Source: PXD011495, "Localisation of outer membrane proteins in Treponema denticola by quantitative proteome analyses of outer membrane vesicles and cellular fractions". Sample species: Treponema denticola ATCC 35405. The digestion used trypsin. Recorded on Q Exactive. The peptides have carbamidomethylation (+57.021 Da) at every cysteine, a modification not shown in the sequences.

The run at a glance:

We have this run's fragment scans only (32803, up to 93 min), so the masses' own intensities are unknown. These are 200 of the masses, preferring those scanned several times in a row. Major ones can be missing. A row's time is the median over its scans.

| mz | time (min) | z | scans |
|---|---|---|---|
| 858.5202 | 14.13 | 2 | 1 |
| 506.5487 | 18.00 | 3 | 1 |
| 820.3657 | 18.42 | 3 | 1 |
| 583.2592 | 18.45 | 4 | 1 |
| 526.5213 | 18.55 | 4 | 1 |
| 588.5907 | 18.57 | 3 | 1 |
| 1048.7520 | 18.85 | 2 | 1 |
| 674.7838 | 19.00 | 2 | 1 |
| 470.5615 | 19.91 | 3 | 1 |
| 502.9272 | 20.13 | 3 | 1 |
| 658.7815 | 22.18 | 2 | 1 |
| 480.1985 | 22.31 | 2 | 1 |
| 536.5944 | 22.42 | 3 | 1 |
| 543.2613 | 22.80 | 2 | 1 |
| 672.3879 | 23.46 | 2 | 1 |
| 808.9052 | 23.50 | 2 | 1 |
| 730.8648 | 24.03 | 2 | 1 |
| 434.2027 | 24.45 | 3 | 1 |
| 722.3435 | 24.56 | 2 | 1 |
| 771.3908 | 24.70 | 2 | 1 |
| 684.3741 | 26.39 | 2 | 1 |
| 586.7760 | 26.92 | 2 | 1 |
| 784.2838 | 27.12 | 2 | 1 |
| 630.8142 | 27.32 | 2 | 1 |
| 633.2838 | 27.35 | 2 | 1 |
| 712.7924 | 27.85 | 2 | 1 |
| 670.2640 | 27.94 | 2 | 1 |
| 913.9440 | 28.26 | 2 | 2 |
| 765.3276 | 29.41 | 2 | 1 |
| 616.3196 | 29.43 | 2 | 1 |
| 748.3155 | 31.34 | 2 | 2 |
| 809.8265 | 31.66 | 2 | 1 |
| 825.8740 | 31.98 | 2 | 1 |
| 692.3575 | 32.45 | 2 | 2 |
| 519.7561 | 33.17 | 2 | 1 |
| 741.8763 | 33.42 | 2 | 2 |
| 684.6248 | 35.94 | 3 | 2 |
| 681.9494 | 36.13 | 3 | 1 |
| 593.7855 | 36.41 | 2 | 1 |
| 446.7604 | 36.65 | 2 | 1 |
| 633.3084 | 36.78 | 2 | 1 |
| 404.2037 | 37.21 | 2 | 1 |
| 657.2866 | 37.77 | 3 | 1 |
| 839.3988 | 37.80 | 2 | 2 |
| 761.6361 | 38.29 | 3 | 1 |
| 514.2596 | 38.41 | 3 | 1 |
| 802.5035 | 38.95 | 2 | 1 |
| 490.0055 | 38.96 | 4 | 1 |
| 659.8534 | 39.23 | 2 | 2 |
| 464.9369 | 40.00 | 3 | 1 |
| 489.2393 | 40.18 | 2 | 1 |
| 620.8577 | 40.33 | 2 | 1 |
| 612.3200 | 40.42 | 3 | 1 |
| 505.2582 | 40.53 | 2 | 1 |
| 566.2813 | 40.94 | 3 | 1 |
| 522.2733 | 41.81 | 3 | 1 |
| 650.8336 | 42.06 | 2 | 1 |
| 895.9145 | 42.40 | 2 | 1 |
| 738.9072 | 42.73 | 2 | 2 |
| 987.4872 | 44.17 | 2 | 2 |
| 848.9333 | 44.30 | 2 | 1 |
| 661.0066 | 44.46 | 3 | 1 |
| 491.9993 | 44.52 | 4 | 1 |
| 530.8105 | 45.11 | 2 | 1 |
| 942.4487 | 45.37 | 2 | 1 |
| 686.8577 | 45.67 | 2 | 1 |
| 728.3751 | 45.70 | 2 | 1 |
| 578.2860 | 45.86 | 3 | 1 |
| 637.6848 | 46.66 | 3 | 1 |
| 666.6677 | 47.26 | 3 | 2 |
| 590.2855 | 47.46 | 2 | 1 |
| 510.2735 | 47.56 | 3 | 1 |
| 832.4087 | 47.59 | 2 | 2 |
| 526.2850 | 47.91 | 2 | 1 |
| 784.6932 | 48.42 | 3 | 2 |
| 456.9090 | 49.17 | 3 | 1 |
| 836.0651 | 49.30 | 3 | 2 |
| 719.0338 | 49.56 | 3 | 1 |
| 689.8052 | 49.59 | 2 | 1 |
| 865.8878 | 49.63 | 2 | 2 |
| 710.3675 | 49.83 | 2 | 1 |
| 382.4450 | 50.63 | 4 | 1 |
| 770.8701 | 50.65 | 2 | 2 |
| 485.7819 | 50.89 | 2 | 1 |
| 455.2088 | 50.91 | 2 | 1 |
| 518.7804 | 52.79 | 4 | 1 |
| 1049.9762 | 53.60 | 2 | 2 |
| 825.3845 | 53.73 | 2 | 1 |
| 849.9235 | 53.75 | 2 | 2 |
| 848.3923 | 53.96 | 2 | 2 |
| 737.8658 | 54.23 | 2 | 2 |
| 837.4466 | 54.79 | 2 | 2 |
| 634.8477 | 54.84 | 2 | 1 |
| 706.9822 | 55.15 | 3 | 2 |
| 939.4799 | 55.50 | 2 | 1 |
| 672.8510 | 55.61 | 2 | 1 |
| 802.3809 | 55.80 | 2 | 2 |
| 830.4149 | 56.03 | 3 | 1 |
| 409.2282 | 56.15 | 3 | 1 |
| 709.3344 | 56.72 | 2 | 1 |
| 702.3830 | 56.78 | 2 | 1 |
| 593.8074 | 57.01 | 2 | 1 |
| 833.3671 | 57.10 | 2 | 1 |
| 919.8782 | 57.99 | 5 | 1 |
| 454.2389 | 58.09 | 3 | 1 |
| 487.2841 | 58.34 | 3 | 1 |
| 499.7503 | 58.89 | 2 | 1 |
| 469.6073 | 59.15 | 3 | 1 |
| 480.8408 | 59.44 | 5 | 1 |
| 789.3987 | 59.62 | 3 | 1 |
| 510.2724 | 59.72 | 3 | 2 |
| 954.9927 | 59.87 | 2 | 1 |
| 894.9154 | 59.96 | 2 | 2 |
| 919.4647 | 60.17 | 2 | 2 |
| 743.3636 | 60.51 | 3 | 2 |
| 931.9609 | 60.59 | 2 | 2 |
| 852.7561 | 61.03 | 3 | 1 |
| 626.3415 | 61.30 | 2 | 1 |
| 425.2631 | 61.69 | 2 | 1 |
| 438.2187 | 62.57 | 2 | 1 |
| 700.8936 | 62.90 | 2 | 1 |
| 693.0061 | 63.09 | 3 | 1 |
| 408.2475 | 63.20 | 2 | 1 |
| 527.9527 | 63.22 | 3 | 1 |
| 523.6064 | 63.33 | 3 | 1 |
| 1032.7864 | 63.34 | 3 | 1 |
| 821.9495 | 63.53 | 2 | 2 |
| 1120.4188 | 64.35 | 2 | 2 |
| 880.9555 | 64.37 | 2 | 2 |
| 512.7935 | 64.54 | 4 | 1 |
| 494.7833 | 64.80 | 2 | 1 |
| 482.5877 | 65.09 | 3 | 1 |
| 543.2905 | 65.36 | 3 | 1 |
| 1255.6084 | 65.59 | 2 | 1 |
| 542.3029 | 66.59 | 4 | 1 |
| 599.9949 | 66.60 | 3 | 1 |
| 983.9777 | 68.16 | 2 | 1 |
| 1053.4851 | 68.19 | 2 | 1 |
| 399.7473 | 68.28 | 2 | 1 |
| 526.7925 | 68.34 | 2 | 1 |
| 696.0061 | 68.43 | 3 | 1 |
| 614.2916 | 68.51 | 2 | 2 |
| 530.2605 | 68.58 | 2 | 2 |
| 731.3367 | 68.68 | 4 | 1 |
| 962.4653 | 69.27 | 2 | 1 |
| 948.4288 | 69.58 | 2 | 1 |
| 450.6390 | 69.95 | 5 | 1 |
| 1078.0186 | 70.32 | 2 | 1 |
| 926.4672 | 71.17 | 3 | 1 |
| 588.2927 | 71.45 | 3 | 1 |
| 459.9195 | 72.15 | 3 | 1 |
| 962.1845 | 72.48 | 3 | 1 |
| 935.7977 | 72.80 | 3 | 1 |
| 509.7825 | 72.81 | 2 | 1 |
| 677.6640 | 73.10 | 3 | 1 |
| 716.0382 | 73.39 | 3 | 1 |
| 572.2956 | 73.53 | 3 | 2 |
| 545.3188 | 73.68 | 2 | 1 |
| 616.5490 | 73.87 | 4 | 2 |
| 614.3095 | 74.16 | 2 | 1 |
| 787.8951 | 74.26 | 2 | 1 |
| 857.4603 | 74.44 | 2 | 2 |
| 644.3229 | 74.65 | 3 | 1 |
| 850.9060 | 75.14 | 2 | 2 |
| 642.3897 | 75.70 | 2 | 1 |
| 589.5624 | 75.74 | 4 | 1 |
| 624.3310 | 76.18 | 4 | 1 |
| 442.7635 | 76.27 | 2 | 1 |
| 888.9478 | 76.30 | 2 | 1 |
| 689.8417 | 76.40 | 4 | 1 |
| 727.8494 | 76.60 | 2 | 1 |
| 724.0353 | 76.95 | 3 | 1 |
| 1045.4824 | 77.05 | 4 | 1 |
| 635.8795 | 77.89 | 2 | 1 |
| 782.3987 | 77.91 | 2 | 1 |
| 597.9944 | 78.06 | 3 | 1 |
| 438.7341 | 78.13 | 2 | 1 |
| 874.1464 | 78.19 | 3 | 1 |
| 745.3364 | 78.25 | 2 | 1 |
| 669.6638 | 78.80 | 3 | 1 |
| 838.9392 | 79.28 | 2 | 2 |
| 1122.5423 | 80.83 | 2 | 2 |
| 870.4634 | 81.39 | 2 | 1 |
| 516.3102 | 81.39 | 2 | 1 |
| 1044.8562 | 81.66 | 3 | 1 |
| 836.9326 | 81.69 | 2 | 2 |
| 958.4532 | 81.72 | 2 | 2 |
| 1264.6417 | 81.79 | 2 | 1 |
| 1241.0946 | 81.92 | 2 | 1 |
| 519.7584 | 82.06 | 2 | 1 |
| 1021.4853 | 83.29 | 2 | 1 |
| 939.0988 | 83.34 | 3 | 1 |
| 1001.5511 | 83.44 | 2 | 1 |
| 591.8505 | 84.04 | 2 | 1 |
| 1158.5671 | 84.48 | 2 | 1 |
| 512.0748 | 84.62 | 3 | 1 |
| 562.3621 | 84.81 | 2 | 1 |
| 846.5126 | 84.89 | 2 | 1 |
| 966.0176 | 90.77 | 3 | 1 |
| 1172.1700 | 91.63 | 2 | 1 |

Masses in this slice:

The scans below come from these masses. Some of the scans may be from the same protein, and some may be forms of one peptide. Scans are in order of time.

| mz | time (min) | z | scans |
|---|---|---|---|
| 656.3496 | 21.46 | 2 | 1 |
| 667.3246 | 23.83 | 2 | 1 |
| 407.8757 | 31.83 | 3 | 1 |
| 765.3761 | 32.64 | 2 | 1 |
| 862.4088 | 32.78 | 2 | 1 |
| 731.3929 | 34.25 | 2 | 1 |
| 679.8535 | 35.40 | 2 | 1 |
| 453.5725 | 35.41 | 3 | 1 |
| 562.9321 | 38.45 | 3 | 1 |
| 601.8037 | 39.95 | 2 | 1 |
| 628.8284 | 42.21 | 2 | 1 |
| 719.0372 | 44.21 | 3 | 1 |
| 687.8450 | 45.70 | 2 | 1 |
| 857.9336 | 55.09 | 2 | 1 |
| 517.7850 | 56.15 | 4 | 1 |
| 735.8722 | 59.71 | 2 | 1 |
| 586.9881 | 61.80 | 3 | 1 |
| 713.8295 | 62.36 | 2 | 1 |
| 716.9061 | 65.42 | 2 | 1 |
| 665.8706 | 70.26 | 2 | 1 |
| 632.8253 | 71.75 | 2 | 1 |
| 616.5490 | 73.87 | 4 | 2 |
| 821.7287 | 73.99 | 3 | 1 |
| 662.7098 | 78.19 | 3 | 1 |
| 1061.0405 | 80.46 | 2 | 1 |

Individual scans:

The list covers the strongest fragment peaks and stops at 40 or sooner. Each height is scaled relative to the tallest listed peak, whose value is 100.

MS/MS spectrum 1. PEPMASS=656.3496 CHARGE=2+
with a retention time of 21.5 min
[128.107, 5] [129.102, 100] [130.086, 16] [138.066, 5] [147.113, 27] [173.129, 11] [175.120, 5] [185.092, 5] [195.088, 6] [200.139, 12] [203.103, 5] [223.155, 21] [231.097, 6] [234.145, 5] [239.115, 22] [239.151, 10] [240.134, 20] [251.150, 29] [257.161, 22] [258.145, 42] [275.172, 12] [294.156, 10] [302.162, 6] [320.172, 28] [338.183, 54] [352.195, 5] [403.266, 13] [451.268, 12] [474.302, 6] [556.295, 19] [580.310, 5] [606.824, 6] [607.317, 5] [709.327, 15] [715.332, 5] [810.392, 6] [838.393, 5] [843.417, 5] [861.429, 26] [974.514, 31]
Proposed peptides:
#1 VTHLEEEAKQK (99%)
From: Uncharacterized protein (TDE_2293, Q73KC5)
Ions assigned:
129.102 y1-H2O
130.086 y1-NH3
147.113 y1
173.129 a2
200.139 internal-AK
223.155 internal-HL-CO
239.115 internal-TH
251.150 internal-HL
257.161 y2-H2O
258.145 y2-NH3
275.172 y2
320.172 b3-H2O
338.183 b3
403.266 y3
451.268 b4
474.302 y4
556.295 y9 2+
580.310 b5
606.824 y10 2+
838.393 b7
843.417 y7-H2O
861.429 y7
974.514 y8

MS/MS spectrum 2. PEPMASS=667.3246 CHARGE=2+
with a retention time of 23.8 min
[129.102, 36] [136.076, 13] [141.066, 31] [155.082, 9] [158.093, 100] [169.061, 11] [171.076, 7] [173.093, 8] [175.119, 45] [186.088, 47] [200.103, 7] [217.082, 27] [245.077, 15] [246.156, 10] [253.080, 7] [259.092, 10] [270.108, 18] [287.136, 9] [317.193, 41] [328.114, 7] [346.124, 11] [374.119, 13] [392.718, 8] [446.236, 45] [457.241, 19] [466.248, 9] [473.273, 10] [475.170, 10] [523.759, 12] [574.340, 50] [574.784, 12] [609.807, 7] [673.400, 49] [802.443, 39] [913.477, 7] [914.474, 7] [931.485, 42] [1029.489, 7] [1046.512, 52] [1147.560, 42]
Proposed peptides:
#1 NATDEEVKEAAR picked at isotope +1 (99%)
From: ABC transporter, ATP-binding/permease protein (TDE_0818, Q73PI1)
Ions assigned:
155.082 internal-AT-H2O
158.093 a2
169.061 b2-NH3
173.093 internal-AT
175.119 y1
186.088 b2
217.082 internal-TD
245.077 internal-DE
246.156 y2
259.092 internal-EE
270.108 b3-NH3
287.136 b3
317.193 y3
328.114 internal-TDE-H2O
346.124 internal-TDE
374.119 internal-DEE
392.718 y7-H2O 2+
446.236 y4
457.241 y8-H2O 2+
466.248 y8 2+
475.170 internal-TDEE
523.759 y9 2+
609.807 y11 2+
673.400 y6
802.443 y7
913.477 y8-H2O
914.474 y8-H2O isotope
931.485 y8
1029.489 y9-NH3
1046.512 y9
1147.560 y10

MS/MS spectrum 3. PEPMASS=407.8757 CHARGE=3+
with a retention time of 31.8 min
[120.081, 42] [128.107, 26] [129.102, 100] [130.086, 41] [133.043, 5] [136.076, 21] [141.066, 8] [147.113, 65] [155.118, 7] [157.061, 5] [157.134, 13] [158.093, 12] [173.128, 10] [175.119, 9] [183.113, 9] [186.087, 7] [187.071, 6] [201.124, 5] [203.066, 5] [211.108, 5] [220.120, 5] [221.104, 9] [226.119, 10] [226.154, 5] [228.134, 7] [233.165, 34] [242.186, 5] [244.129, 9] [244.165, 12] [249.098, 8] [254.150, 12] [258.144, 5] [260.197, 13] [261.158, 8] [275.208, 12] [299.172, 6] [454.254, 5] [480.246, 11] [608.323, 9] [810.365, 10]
Proposed peptides:
#1 LNALSDSMDKK (98%)
From: Uncharacterized protein (TDE_2293, Q73KC5)
Ions assigned:
129.102 y1-H2O
130.086 y1-NH3
147.113 y1
211.108 b2-NH3
228.134 b2
275.208 y2
299.172 b3
810.365 y7

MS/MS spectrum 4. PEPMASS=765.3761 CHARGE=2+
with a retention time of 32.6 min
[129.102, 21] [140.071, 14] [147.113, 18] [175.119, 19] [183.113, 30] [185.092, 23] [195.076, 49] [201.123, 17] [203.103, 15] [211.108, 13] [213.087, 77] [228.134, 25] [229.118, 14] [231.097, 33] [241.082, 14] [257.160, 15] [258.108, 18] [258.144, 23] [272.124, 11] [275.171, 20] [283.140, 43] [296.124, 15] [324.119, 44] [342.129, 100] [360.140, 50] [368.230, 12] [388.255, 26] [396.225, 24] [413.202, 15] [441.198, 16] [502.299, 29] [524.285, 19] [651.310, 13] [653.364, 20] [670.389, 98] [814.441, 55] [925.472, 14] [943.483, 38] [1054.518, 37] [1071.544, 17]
Proposed peptides:
#1 ETEVQEGSPANLQK (99%)
From: ABC transporter, ATP-binding/permease protein (TDE_0818, Q73PI1)
Ions assigned:
129.102 y1-H2O
147.113 y1
185.092 internal-SP
201.123 internal-EV-CO
203.103 a2
211.108 internal-EV-H2O
213.087 b2-H2O
228.134 internal-VQ
229.118 internal-EV
231.097 b2
257.160 y2-H2O
258.108 internal-QE
258.144 y2-NH3
275.171 y2
283.140 internal-PAN
342.129 b3-H2O
360.140 b3
388.255 y3
396.225 internal-PANL
441.198 b4-H2O
502.299 y4
524.285 internal-PANLQ
653.364 y6-NH3
670.389 y6
814.441 y8
925.472 y9-H2O
943.483 y9
1054.518 y10-NH3
1071.544 y10

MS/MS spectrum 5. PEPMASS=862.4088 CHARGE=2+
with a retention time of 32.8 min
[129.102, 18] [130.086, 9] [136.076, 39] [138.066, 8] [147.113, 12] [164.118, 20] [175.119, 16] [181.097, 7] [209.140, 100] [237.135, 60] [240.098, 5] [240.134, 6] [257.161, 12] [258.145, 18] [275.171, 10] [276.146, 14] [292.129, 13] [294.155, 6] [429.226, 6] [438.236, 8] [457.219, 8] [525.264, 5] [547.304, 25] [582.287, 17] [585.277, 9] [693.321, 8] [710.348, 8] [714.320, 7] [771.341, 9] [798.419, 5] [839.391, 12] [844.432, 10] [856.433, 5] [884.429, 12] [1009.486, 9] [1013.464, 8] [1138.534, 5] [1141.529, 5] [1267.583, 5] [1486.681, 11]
Proposed peptides:
#1 HVGYQEGIEQGSYQK picked at isotope +1 (99%)
From: Rpn family recombination-promoting nuclease/putative transposase (TDE_0403, Q73QP0)
Ions assigned:
129.102 y1-H2O
130.086 y1-NH3
136.076 immonium Y
147.113 y1
209.140 a2
237.135 b2
257.161 y2-H2O
258.145 y2-NH3
275.171 y2
276.146 b3-H2O
292.129 internal-YQ
294.155 b3
429.226 a4
438.236 y3
457.219 b4
525.264 y4
582.287 y5
585.277 b5
693.321 y6-NH3
710.348 y6
714.320 b6
771.341 b7
839.391 y7
856.433 a8
884.429 b8
1009.486 y9
1013.464 b9
1138.534 y10
1141.529 b10
1267.583 b12-H2O
1486.681 y13

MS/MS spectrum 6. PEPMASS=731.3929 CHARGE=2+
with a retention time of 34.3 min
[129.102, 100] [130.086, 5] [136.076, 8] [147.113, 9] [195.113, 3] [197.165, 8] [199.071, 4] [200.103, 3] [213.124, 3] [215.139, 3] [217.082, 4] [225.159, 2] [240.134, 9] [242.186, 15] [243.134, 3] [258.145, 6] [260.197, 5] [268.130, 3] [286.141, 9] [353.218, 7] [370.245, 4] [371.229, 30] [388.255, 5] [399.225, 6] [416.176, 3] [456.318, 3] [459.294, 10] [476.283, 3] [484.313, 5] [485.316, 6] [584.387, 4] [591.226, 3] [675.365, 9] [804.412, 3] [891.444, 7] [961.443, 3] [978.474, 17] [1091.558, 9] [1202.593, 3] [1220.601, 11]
Proposed peptides:
#1 LKEISSESEAQLK (99%)
From: Uncharacterized protein (TDE_2293, Q73KC5)
Ions assigned:
129.102 y1-H2O
130.086 y1-NH3
147.113 y1
199.071 internal-SE-H2O
200.103 internal-AQ
215.139 internal-EI-CO
217.082 internal-SE
225.159 b2-NH3
240.134 internal-KE-H2O
242.186 b2
243.134 internal-EI
258.145 internal-KE
260.197 y2
353.218 b3-H2O
370.245 y3-H2O
371.229 b3
388.255 y3
416.176 internal-SEAQ
456.318 a4
459.294 y4
484.313 b4
675.365 y6
804.412 y7
891.444 y8
961.443 y9-NH3
978.474 y9
1091.558 y10
1202.593 b11
1220.601 y11

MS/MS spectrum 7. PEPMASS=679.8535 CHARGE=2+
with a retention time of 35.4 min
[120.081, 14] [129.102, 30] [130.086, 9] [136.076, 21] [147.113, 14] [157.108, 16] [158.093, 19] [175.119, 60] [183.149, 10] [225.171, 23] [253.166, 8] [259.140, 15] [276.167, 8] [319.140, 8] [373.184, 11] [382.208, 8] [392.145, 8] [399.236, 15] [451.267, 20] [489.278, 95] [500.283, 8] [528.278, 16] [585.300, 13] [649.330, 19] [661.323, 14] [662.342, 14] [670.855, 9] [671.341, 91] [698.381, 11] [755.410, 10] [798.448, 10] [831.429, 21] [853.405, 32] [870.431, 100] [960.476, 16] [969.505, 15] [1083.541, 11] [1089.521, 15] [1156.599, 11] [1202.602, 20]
Proposed peptides:
#1 RLEEGIGDVNTR (99%)
From: Uncharacterized protein (TDE_2293, Q73KC5)
Ions assigned:
157.108 y1-H2O
158.093 y1-NH3
175.119 y1
253.166 b2-NH3
259.140 y2-NH3
276.167 y2
373.184 y3-NH3
382.208 b3-NH3
399.236 b3
489.278 y4
500.283 a4
528.278 b4
585.300 b5
661.323 y6
670.855 parent-H2O 2+
671.341 parent-NH3 2+
698.381 b6
755.410 b7
831.429 y8
853.405 b8-NH3
870.431 b8
960.476 y9
969.505 b9
1083.541 b10
1089.521 y10
1202.602 y11

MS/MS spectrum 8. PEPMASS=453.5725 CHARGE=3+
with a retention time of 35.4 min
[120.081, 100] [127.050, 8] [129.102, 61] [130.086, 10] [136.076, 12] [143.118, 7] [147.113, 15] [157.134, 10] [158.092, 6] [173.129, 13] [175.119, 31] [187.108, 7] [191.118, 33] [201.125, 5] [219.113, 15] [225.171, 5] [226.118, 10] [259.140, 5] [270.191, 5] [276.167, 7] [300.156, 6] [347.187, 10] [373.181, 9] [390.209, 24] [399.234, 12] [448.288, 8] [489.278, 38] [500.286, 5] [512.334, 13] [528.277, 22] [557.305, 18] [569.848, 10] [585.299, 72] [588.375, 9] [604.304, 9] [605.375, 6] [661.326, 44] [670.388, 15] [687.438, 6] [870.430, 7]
Same neutral mass as scan 7, at another charge and at about the same time. Recurring here: scan 7's b3, b4, b5, b8, y1, y2, y4 and y6.
Proposed peptides:
#1 RLEEGIGDVNTR (99%)
From: Uncharacterized protein (TDE_2293, Q73KC5)
Ions assigned:
158.092 y1-NH3
175.119 y1
191.118 b3-H2O 2+
259.140 y2-NH3
270.191 b2
276.167 y2
300.156 internal-EGI
373.181 y3-NH3
390.209 y3
399.234 b3
489.278 y4
500.286 a4
528.277 b4
557.305 a5
585.299 b5
604.304 y5
661.326 y6
870.430 b8

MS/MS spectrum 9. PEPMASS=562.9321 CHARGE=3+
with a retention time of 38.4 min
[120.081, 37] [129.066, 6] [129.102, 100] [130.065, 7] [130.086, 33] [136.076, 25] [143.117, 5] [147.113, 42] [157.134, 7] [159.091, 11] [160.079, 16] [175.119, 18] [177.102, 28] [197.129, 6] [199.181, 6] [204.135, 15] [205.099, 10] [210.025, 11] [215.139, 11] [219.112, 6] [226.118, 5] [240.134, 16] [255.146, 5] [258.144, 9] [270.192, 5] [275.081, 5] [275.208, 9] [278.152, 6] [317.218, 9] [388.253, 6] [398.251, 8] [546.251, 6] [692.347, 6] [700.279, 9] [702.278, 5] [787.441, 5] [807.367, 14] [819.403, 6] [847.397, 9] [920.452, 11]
Proposed peptides:
#1 MTQKEWEDSFEKK picked at isotope +1 (50%)
#2 QTNRFFFCGHTSGK (15%)
Another sequence also explains some of the peaks.
From: Uncharacterized protein (TDE_0503, Q73QE0), if the peptide is right
Ions assigned (best match):
120.081 immonium F
129.102 y1-H2O
130.086 y1-NH3
147.113 y1
159.091 immonium W
205.099 a2
275.208 y2

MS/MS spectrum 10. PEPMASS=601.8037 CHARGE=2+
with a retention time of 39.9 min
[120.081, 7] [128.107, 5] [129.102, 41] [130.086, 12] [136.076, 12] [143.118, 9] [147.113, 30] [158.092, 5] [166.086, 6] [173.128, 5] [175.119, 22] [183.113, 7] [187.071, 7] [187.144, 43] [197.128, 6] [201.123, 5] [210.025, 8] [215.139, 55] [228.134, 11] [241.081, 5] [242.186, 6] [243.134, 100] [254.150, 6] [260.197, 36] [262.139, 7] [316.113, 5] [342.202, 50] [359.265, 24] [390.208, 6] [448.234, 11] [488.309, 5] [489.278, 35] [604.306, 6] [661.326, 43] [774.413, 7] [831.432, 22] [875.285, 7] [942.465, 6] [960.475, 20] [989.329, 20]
Relative to scan 7, the neutral mass is about 156.10 Da lighter. Recurring here: scan 7's y1, y4, y6, y8 and y9. Moved by the same mass: that scan's b3 to 243.134 (b2 here).
Proposed peptides:
#1 LEEGIGDVNTR (99%)
From: Uncharacterized protein (TDE_2293, Q73KC5)
Ions assigned:
158.092 y1-NH3
175.119 y1
187.071 internal-EG
215.139 a2
228.134 internal-GIG
243.134 b2
316.113 internal-EEG
390.208 y3
489.278 y4
604.306 y5
661.326 y6
774.413 y7
831.432 y8
942.465 y9-H2O
960.475 y9

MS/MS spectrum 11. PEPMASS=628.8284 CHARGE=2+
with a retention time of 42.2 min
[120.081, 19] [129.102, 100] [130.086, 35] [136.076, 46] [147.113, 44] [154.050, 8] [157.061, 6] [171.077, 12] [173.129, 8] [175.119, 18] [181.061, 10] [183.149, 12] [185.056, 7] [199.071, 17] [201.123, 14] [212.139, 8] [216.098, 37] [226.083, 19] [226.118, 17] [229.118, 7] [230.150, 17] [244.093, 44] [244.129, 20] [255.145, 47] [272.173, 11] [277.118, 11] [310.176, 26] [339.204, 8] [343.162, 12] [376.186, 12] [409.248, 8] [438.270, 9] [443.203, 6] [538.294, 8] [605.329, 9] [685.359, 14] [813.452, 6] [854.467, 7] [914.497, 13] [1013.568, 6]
Proposed peptides:
#1 NEVTKFEVYK (99%)
From: Uncharacterized protein (TDE_2293, Q73KC5)
Ions assigned:
120.081 immonium F
129.102 y1-H2O
130.086 y1-NH3
136.076 immonium Y
147.113 y1
173.129 internal-VT-CO
201.123 internal-VT
212.139 internal-TK-H2O
216.098 a2
226.083 b2-H2O
229.118 internal-EV
230.150 internal-TK
244.093 b2
277.118 internal-FE
310.176 y2
343.162 b3
376.186 internal-FEV
409.248 y3
538.294 y4
685.359 y5
813.452 y6
914.497 y7
1013.568 y8

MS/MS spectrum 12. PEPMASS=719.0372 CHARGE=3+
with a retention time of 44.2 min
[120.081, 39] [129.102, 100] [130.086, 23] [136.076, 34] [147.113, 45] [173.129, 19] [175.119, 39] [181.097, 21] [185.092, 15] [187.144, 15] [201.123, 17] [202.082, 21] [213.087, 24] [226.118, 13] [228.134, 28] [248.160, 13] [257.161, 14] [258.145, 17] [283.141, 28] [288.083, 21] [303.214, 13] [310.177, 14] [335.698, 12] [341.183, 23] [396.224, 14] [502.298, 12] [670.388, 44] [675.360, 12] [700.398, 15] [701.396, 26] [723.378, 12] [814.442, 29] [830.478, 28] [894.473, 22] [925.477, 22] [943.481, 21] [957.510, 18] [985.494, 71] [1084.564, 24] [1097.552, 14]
Relative to scan 4, this peptide measures about 625.35 Da heavier. Shared peaks include that scan's y1, y4, y6, y8 and y9. Moved by the same mass: scan 4's b3 to 985.494 (b8 here).
Proposed peptides:
#1 INELRETEVQEGSPANLQK (90%)
From: ABC transporter, ATP-binding/permease protein (TDE_0818, Q73PI1)
Ions assigned:
129.102 y1-H2O
130.086 y1-NH3
147.113 y1
228.134 b2
257.161 y2-H2O
258.145 y2-NH3
283.141 internal-PAN
335.698 y6 2+
396.224 internal-PANL
502.298 y4
670.388 y6
814.442 y8
925.477 y9-H2O
943.481 y9
985.494 b8
1084.564 b9

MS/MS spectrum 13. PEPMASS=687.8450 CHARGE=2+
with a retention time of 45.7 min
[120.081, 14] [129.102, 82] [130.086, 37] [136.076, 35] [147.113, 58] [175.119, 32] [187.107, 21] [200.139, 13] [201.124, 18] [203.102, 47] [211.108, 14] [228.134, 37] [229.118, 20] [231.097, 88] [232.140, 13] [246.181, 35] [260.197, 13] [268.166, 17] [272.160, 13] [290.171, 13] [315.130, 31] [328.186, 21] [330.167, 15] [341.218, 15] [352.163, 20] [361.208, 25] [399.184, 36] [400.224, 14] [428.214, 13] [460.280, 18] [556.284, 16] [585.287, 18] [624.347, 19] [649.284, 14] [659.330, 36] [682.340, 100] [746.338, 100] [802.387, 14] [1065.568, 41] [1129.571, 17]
Proposed peptides:
#1 TEVSVIPPEM[Oxidation]EK (90%)
From: Uncharacterized protein (TDE_2293, Q73KC5)
Ions assigned:
129.102 y1-H2O
130.086 y1-NH3
147.113 y1
203.102 a2
231.097 b2
330.167 b3
399.184 b4-H2O
585.287 y5-CH4SO
649.284 y5
682.340 y6-CH4SO
746.338 y6
Likely co-fragmented peptide: RPTSNM[Oxidation]VIVDVK [z=2] - y2 246.181, y3 361.208, b5 556.284, b7 802.387, b10 1129.571

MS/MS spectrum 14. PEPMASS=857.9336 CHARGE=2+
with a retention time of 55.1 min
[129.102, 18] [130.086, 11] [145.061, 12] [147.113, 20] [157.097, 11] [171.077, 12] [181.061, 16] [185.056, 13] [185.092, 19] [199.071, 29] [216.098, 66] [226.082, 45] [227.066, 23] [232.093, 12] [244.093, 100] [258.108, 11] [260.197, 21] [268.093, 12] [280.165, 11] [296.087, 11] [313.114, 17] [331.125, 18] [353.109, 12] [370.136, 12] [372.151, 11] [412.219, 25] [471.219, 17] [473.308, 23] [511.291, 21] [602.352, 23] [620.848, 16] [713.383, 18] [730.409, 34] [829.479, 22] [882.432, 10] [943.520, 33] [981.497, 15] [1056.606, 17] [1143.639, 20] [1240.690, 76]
Proposed peptides:
#1 NESGSPSLNVQENVLK (99%)
From: Uncharacterized protein (TDE_2293, Q73KC5)
Ions assigned:
129.102 y1-H2O
130.086 y1-NH3
145.061 internal-SG
147.113 y1
157.097 internal-SP-CO
185.092 internal-SP
216.098 a2
226.082 b2-H2O
227.066 b2-NH3
232.093 internal-SGS
244.093 b2
258.108 internal-QE
260.197 y2
313.114 b3-H2O
331.125 b3
370.136 b4-H2O
372.151 internal-QEN
412.219 internal-PSLN
471.219 internal-NVQE
473.308 y4
511.291 internal-PSLNV
602.352 y5
620.848 y11 2+
713.383 y6-NH3
730.409 y6
829.479 y7
943.520 y8
1056.606 y9
1143.639 y10
1240.690 y11

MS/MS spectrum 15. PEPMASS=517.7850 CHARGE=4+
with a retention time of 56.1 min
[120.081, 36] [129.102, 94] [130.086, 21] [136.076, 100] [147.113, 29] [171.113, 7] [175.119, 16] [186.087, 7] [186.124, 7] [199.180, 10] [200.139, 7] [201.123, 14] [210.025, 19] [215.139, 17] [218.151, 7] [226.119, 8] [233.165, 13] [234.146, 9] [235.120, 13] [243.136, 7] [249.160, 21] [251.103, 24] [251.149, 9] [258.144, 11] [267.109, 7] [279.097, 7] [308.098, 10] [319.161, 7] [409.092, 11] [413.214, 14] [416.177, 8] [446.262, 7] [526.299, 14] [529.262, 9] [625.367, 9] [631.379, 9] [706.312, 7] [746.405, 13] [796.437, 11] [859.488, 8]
Proposed peptides:
#1 LYDYNKGQILIDGKDIAK picked at isotope +1 (90%)
From: ABC transporter, ATP-binding/permease protein (TDE_0818, Q73PI1)
Ions assigned:
129.102 y1-H2O
130.086 y1-NH3
136.076 immonium Y
147.113 y1
200.139 y2-H2O
201.123 y2-NH3
218.151 y2
249.160 a2
416.177 internal-DGKD
446.262 y4
631.379 y6
746.405 y7
859.488 y8

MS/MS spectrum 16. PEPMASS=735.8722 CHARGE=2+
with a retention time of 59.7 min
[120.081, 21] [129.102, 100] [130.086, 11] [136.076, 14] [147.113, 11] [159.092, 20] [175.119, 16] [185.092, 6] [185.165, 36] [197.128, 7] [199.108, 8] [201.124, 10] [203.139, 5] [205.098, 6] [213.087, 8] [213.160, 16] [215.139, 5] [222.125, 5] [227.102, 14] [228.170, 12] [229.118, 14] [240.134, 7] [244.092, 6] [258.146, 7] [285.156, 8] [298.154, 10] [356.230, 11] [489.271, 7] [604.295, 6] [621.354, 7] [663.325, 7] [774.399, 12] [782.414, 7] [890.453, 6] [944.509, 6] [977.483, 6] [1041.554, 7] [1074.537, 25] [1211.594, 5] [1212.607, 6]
Proposed peptides: unidentified

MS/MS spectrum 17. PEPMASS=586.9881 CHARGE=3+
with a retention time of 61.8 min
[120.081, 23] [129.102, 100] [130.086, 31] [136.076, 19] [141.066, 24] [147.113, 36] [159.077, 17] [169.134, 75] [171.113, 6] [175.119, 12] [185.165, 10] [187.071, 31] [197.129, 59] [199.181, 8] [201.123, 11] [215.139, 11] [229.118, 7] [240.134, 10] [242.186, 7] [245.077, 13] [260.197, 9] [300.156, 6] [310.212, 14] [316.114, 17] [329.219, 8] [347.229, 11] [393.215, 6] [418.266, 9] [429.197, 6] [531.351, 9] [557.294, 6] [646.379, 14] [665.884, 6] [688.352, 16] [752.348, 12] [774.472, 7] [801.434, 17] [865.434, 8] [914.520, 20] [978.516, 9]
Proposed peptides:
#1 ADELKEGLEKDIASLK (99%)
From: Uncharacterized protein (TDE_2293, Q73KC5)
Ions assigned:
129.102 y1-H2O
130.086 y1-NH3
147.113 y1
159.077 a2
187.071 b2
201.123 y4-NH3 2+
242.186 y2-H2O
260.197 y2
300.156 internal-EGL
316.114 b3
329.219 y3-H2O
347.229 y3
418.266 y4
429.197 b4
531.351 y5
557.294 b5
646.379 y6
665.884 y12 2+
774.472 y7

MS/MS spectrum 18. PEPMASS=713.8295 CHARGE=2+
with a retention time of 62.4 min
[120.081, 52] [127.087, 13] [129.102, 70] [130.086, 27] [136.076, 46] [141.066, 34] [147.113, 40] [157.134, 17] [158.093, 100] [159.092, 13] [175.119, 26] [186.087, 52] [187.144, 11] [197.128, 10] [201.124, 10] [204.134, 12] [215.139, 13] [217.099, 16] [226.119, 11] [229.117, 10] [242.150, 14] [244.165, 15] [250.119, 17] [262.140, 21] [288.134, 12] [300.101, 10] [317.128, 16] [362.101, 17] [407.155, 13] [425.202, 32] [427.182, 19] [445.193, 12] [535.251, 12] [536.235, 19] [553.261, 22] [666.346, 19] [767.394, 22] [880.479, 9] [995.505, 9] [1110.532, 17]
Proposed peptides:
#1 NAMDDLTLQYDK (99%)
From: Uncharacterized protein (TDE_2293, Q73KC5)
Ions assigned:
129.102 y1-H2O
130.086 y1-NH3
136.076 immonium Y
147.113 y1
158.093 a2
186.087 b2
187.144 internal-LT-CO
197.128 internal-LT-H2O
201.124 internal-DL-CO
215.139 internal-LT
229.117 internal-DL
242.150 internal-LQ
262.140 y2
300.101 b3-NH3
317.128 b3
362.101 internal-MDD
407.155 internal-QYD
425.202 y3
445.193 internal-DDLT
535.251 y4-H2O
536.235 y4-NH3
553.261 y4
666.346 y5
767.394 y6
880.479 y7
995.505 y8
1110.532 y9

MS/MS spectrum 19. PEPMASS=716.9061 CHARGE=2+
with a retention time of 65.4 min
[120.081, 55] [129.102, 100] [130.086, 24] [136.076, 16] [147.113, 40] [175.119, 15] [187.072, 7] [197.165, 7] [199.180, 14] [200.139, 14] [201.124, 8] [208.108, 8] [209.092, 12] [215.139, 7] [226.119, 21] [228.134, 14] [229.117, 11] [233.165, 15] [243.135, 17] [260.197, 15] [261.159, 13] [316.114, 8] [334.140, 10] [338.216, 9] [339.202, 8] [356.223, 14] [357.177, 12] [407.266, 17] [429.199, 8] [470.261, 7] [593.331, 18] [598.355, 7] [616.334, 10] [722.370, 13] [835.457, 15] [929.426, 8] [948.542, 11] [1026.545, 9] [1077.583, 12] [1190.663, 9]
Proposed peptides:
#1 KNIELLEGEFIK (99%)
From: Uncharacterized protein (TDE_2293, Q73KC5)
Ions assigned:
120.081 immonium F
129.102 y1-H2O
130.086 y1-NH3
147.113 y1
187.072 internal-EG
200.139 internal-NI-CO
215.139 internal-IE-CO
226.119 b2-NH3
228.134 internal-NI
233.165 internal-FI-CO
243.135 internal-IE
260.197 y2
261.159 internal-FI
316.114 internal-EGE
334.140 internal-GEF
338.216 b3-H2O
339.202 b3-NH3
357.177 internal-NIE
407.266 y3
429.199 internal-LEGE
470.261 internal-NIEL
593.331 y5
598.355 b5
722.370 y6
835.457 y7
948.542 y8
1026.545 b9
1077.583 y9
1190.663 y10

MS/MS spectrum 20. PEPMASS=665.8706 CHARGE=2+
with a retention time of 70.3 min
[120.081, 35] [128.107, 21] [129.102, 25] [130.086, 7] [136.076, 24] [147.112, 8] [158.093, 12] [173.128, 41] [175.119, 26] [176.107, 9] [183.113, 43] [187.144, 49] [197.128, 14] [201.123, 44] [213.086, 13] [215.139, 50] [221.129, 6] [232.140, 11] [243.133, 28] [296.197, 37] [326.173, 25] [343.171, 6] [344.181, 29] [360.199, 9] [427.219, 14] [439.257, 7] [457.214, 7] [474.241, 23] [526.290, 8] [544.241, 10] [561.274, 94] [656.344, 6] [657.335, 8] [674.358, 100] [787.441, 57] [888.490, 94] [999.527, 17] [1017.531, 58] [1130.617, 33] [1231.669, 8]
Proposed peptides:
#1 VTLETLLSNQGR (99%)
From: Uncharacterized protein (TDE_2293, Q73KC5)
Ions assigned:
158.093 y1-NH3
173.128 a2
175.119 y1
183.113 b2-H2O
187.144 internal-TL-CO
197.128 internal-TL-H2O
201.123 b2
215.139 internal-TL
232.140 y2
243.133 internal-LE
296.197 b3-H2O
326.173 internal-TLE-H2O
343.171 y3-NH3
344.181 internal-TLE
360.199 y3
457.214 y4-NH3
474.241 y4
526.290 b5-H2O
561.274 y5
656.344 y6-H2O
657.335 y6-NH3
674.358 y6
787.441 y7
888.490 y8
999.527 y9-H2O
1017.531 y9
1130.617 y10
1231.669 y11

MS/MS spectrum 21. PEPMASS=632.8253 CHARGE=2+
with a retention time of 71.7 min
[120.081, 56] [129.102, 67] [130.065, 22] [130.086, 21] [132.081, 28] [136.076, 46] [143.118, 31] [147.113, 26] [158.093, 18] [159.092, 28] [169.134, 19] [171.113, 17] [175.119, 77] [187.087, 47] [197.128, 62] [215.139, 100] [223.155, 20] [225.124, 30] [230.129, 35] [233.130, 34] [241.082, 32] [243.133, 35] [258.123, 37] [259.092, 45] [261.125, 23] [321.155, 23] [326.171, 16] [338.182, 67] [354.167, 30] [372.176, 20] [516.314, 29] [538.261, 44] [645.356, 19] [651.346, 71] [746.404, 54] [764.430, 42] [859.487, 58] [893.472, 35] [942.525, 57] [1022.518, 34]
Proposed peptides:
#1 ELEEILAEYR (99%)
From: Uncharacterized protein (TDE_0503, Q73QE0)
Ions assigned:
136.076 immonium Y
158.093 y1-NH3
175.119 y1
215.139 a2
225.124 b2-H2O
241.082 internal-EE-H2O
243.133 b2
259.092 internal-EE
321.155 y2-NH3
338.182 y2
354.167 b3-H2O
372.176 b3
538.261 y4
651.346 y5
764.430 y6
893.472 y7
1022.518 y8

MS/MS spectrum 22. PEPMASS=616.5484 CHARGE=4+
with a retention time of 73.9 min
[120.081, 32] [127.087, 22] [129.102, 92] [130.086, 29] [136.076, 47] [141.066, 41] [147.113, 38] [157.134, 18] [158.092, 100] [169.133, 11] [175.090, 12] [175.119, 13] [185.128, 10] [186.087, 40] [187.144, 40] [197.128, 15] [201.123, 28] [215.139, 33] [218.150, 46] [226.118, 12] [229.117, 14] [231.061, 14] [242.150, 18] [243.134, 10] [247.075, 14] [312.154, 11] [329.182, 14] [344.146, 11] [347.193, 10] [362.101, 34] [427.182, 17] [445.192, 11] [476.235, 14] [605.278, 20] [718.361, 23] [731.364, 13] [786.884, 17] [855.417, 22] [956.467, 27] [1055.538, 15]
Proposed peptides:
#1 NAMDDLTLQYDKVTHLEEEAK (99%)
From: Uncharacterized protein (TDE_2293, Q73KC5)
Ions assigned:
129.102 y1-H2O
130.086 y1-NH3
136.076 immonium Y
147.113 y1
158.092 a2
186.087 b2
187.144 internal-LT-CO
197.128 internal-LT-H2O
201.123 y2-NH3
215.139 internal-LT
218.150 y2
229.117 internal-DL
231.061 internal-DD
242.150 internal-LQ
243.134 internal-LE
247.075 internal-MD
329.182 y3-H2O
344.146 internal-DDL
347.193 y3
362.101 internal-MDD
445.192 internal-DDLT
476.235 y4
605.278 y5
718.361 y6
731.364 y12 2+
786.884 y13-NH3 2+
855.417 y7
956.467 y8
1055.538 y9

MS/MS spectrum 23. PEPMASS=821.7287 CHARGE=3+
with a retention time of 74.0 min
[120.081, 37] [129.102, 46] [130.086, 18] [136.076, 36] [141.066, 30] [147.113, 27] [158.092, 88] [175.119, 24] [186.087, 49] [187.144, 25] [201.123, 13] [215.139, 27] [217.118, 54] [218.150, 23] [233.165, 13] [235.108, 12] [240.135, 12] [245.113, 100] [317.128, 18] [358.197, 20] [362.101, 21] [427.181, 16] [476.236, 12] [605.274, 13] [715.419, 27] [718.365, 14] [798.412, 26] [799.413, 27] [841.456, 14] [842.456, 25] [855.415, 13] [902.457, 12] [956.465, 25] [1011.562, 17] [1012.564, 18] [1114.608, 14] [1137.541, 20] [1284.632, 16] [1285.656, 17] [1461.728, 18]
The same neutral mass as scan 22, at another charge and at about the same time. Shared peaks include scan 22's b2, y1, y2, y4, y5, y6, y7 and y8.
Proposed peptides:
#1 NAMDDLTLQYDKVTHLEEEAK (99%)
From: Uncharacterized protein (TDE_2293, Q73KC5)
Ions assigned:
129.102 y1-H2O
130.086 y1-NH3
136.076 immonium Y
147.113 y1
158.092 a2
186.087 b2
201.123 y2-NH3
218.150 y2
317.128 b3
362.101 internal-MDD
476.236 y4
605.274 y5
718.365 y6
855.415 y7
902.457 y15 2+
956.465 y8
1461.728 y12

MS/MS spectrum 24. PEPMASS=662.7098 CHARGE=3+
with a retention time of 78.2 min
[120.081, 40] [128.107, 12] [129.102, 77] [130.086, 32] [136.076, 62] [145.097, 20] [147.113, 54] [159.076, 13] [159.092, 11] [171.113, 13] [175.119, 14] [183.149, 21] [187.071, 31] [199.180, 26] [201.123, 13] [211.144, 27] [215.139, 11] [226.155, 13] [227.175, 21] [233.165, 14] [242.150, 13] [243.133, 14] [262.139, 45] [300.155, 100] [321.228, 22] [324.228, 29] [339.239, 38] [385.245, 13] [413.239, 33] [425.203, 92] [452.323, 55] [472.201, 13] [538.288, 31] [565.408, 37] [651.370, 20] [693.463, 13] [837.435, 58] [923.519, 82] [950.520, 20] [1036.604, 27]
Proposed peptides:
#1 KPIILQDDILGELIYDK (99%)
From: Uncharacterized protein (TDE_0503, Q73QE0)
Ions assigned:
129.102 y1-H2O
130.086 y1-NH3
136.076 immonium Y
147.113 y1
159.076 internal-GE-CO
171.113 internal-LG
183.149 internal-PI-CO
187.071 internal-GE
199.180 internal-II-CO
211.144 internal-PI
215.139 internal-EL-CO
226.155 b2
227.175 internal-II
242.150 internal-LQ
243.133 internal-EL
262.139 y2
300.155 internal-LGE
321.228 b3-H2O
324.228 internal-PII
339.239 b3
413.239 internal-ILGE
425.203 y3
452.323 b4
472.201 internal-LQDD
538.288 y4
565.408 b5
651.370 y5
693.463 b6
837.435 y7
923.519 b8
950.520 y8
1036.604 b9

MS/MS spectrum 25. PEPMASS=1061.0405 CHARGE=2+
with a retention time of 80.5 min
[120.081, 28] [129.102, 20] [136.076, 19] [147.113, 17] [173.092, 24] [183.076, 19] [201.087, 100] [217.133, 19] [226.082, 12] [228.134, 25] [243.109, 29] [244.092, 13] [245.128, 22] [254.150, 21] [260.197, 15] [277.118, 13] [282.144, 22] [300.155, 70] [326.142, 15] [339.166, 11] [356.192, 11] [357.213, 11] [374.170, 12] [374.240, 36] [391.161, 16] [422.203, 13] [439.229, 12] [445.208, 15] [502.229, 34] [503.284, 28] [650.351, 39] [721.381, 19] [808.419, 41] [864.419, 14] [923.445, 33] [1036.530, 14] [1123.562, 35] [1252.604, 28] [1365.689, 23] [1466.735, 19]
Proposed peptides:
#1 EAVLNQTLESIDSAFENLK (99%)
From: Uncharacterized protein (TDE_2293, Q73KC5)
Ions assigned:
120.081 immonium F
129.102 y1-H2O
147.113 y1
173.092 a2
183.076 b2-H2O
201.087 b2
226.082 internal-EN-H2O
228.134 internal-LN
243.109 internal-NQ
244.092 internal-EN
260.197 y2
277.118 internal-FE
282.144 b3-H2O
300.155 b3
356.192 internal-LNQ
357.213 y3-NH3
374.240 y3
391.161 internal-FEN
503.284 y4
650.351 y5
721.381 y6
808.419 y7
923.445 y8
1036.530 y9
1123.562 y10
1252.604 y11
1365.689 y12
1466.735 y13

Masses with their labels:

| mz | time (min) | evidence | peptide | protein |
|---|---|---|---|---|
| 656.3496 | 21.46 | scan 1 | VTHLEEEAKQK | Uncharacterized protein (Q73KC5) |
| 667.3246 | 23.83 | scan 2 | NATDEEVKEAAR picked at isotope +1 | ABC transporter, ATP-binding/permease protein (Q73PI1) |
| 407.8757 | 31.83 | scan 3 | LNALSDSMDKK | Uncharacterized protein (Q73KC5) |
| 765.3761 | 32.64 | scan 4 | ETEVQEGSPANLQK | ABC transporter, ATP-binding/permease protein (Q73PI1) |
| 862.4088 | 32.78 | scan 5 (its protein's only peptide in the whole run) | HVGYQEGIEQGSYQK picked at isotope +1 | Rpn family recombination-promoting nuclease/putative transposase (Q73QP0) (rests on one peptide) |
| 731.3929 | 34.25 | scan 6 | LKEISSESEAQLK | Uncharacterized protein (Q73KC5) |
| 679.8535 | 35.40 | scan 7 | RLEEGIGDVNTR | Uncharacterized protein (Q73KC5) |
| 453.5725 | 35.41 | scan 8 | RLEEGIGDVNTR | Uncharacterized protein (Q73KC5) |
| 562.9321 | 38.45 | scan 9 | MTQKEWEDSFEKK picked at isotope +1 (uncertain) | Uncharacterized protein (Q73QE0), if the peptide is right |
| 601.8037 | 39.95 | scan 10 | LEEGIGDVNTR | Uncharacterized protein (Q73KC5) |
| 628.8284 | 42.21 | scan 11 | NEVTKFEVYK | Uncharacterized protein (Q73KC5) |
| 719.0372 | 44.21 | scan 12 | INELRETEVQEGSPANLQK | ABC transporter, ATP-binding/permease protein (Q73PI1) |
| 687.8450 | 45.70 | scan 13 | TEVSVIPPEM[Oxidation]EK | Uncharacterized protein (Q73KC5) |
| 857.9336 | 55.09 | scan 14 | NESGSPSLNVQENVLK | Uncharacterized protein (Q73KC5) |
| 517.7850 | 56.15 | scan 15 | LYDYNKGQILIDGKDIAK picked at isotope +1 | ABC transporter, ATP-binding/permease protein (Q73PI1) |
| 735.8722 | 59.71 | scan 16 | not assigned | - |
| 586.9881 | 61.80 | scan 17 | ADELKEGLEKDIASLK | Uncharacterized protein (Q73KC5) |
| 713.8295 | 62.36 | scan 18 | NAMDDLTLQYDK | Uncharacterized protein (Q73KC5) |
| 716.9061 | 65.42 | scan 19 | KNIELLEGEFIK | Uncharacterized protein (Q73KC5) |
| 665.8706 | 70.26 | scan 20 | VTLETLLSNQGR | Uncharacterized protein (Q73KC5) |
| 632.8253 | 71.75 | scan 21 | ELEEILAEYR | Uncharacterized protein (Q73QE0) |
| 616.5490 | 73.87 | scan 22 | NAMDDLTLQYDKVTHLEEEAK | Uncharacterized protein (Q73KC5) |
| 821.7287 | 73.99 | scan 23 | NAMDDLTLQYDKVTHLEEEAK | Uncharacterized protein (Q73KC5) |
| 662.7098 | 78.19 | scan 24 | KPIILQDDILGELIYDK | Uncharacterized protein (Q73QE0) |
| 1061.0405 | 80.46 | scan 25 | EAVLNQTLESIDSAFENLK | Uncharacterized protein (Q73KC5) |

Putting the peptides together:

- Scans 1, 3, 6, 7, 8, 10, 11, 13, 14, 17, 18, 19, 20, 22, 23 and 25: 14 peptides of Uncharacterized protein (TDE_2293, Q73KC5). These scans cover residues 797-845, 854-876, 896-907, 915-933, 944-955, 958-969, 1008-1020 and 1034-1049 of its 1081 residues.
- Scans 2, 4, 12 and 15: 4 peptides of ABC transporter, ATP-binding/permease protein (TDE_0818, Q73PI1). These scans cover residues 309-327, 379-396 and 430-441 of its 573 residues.
- Scans 21 and 24: 2 peptides of Uncharacterized protein (TDE_0503, Q73QE0). These scans cover residues 127-153 of its 283 residues. Scan 9 may belong here too.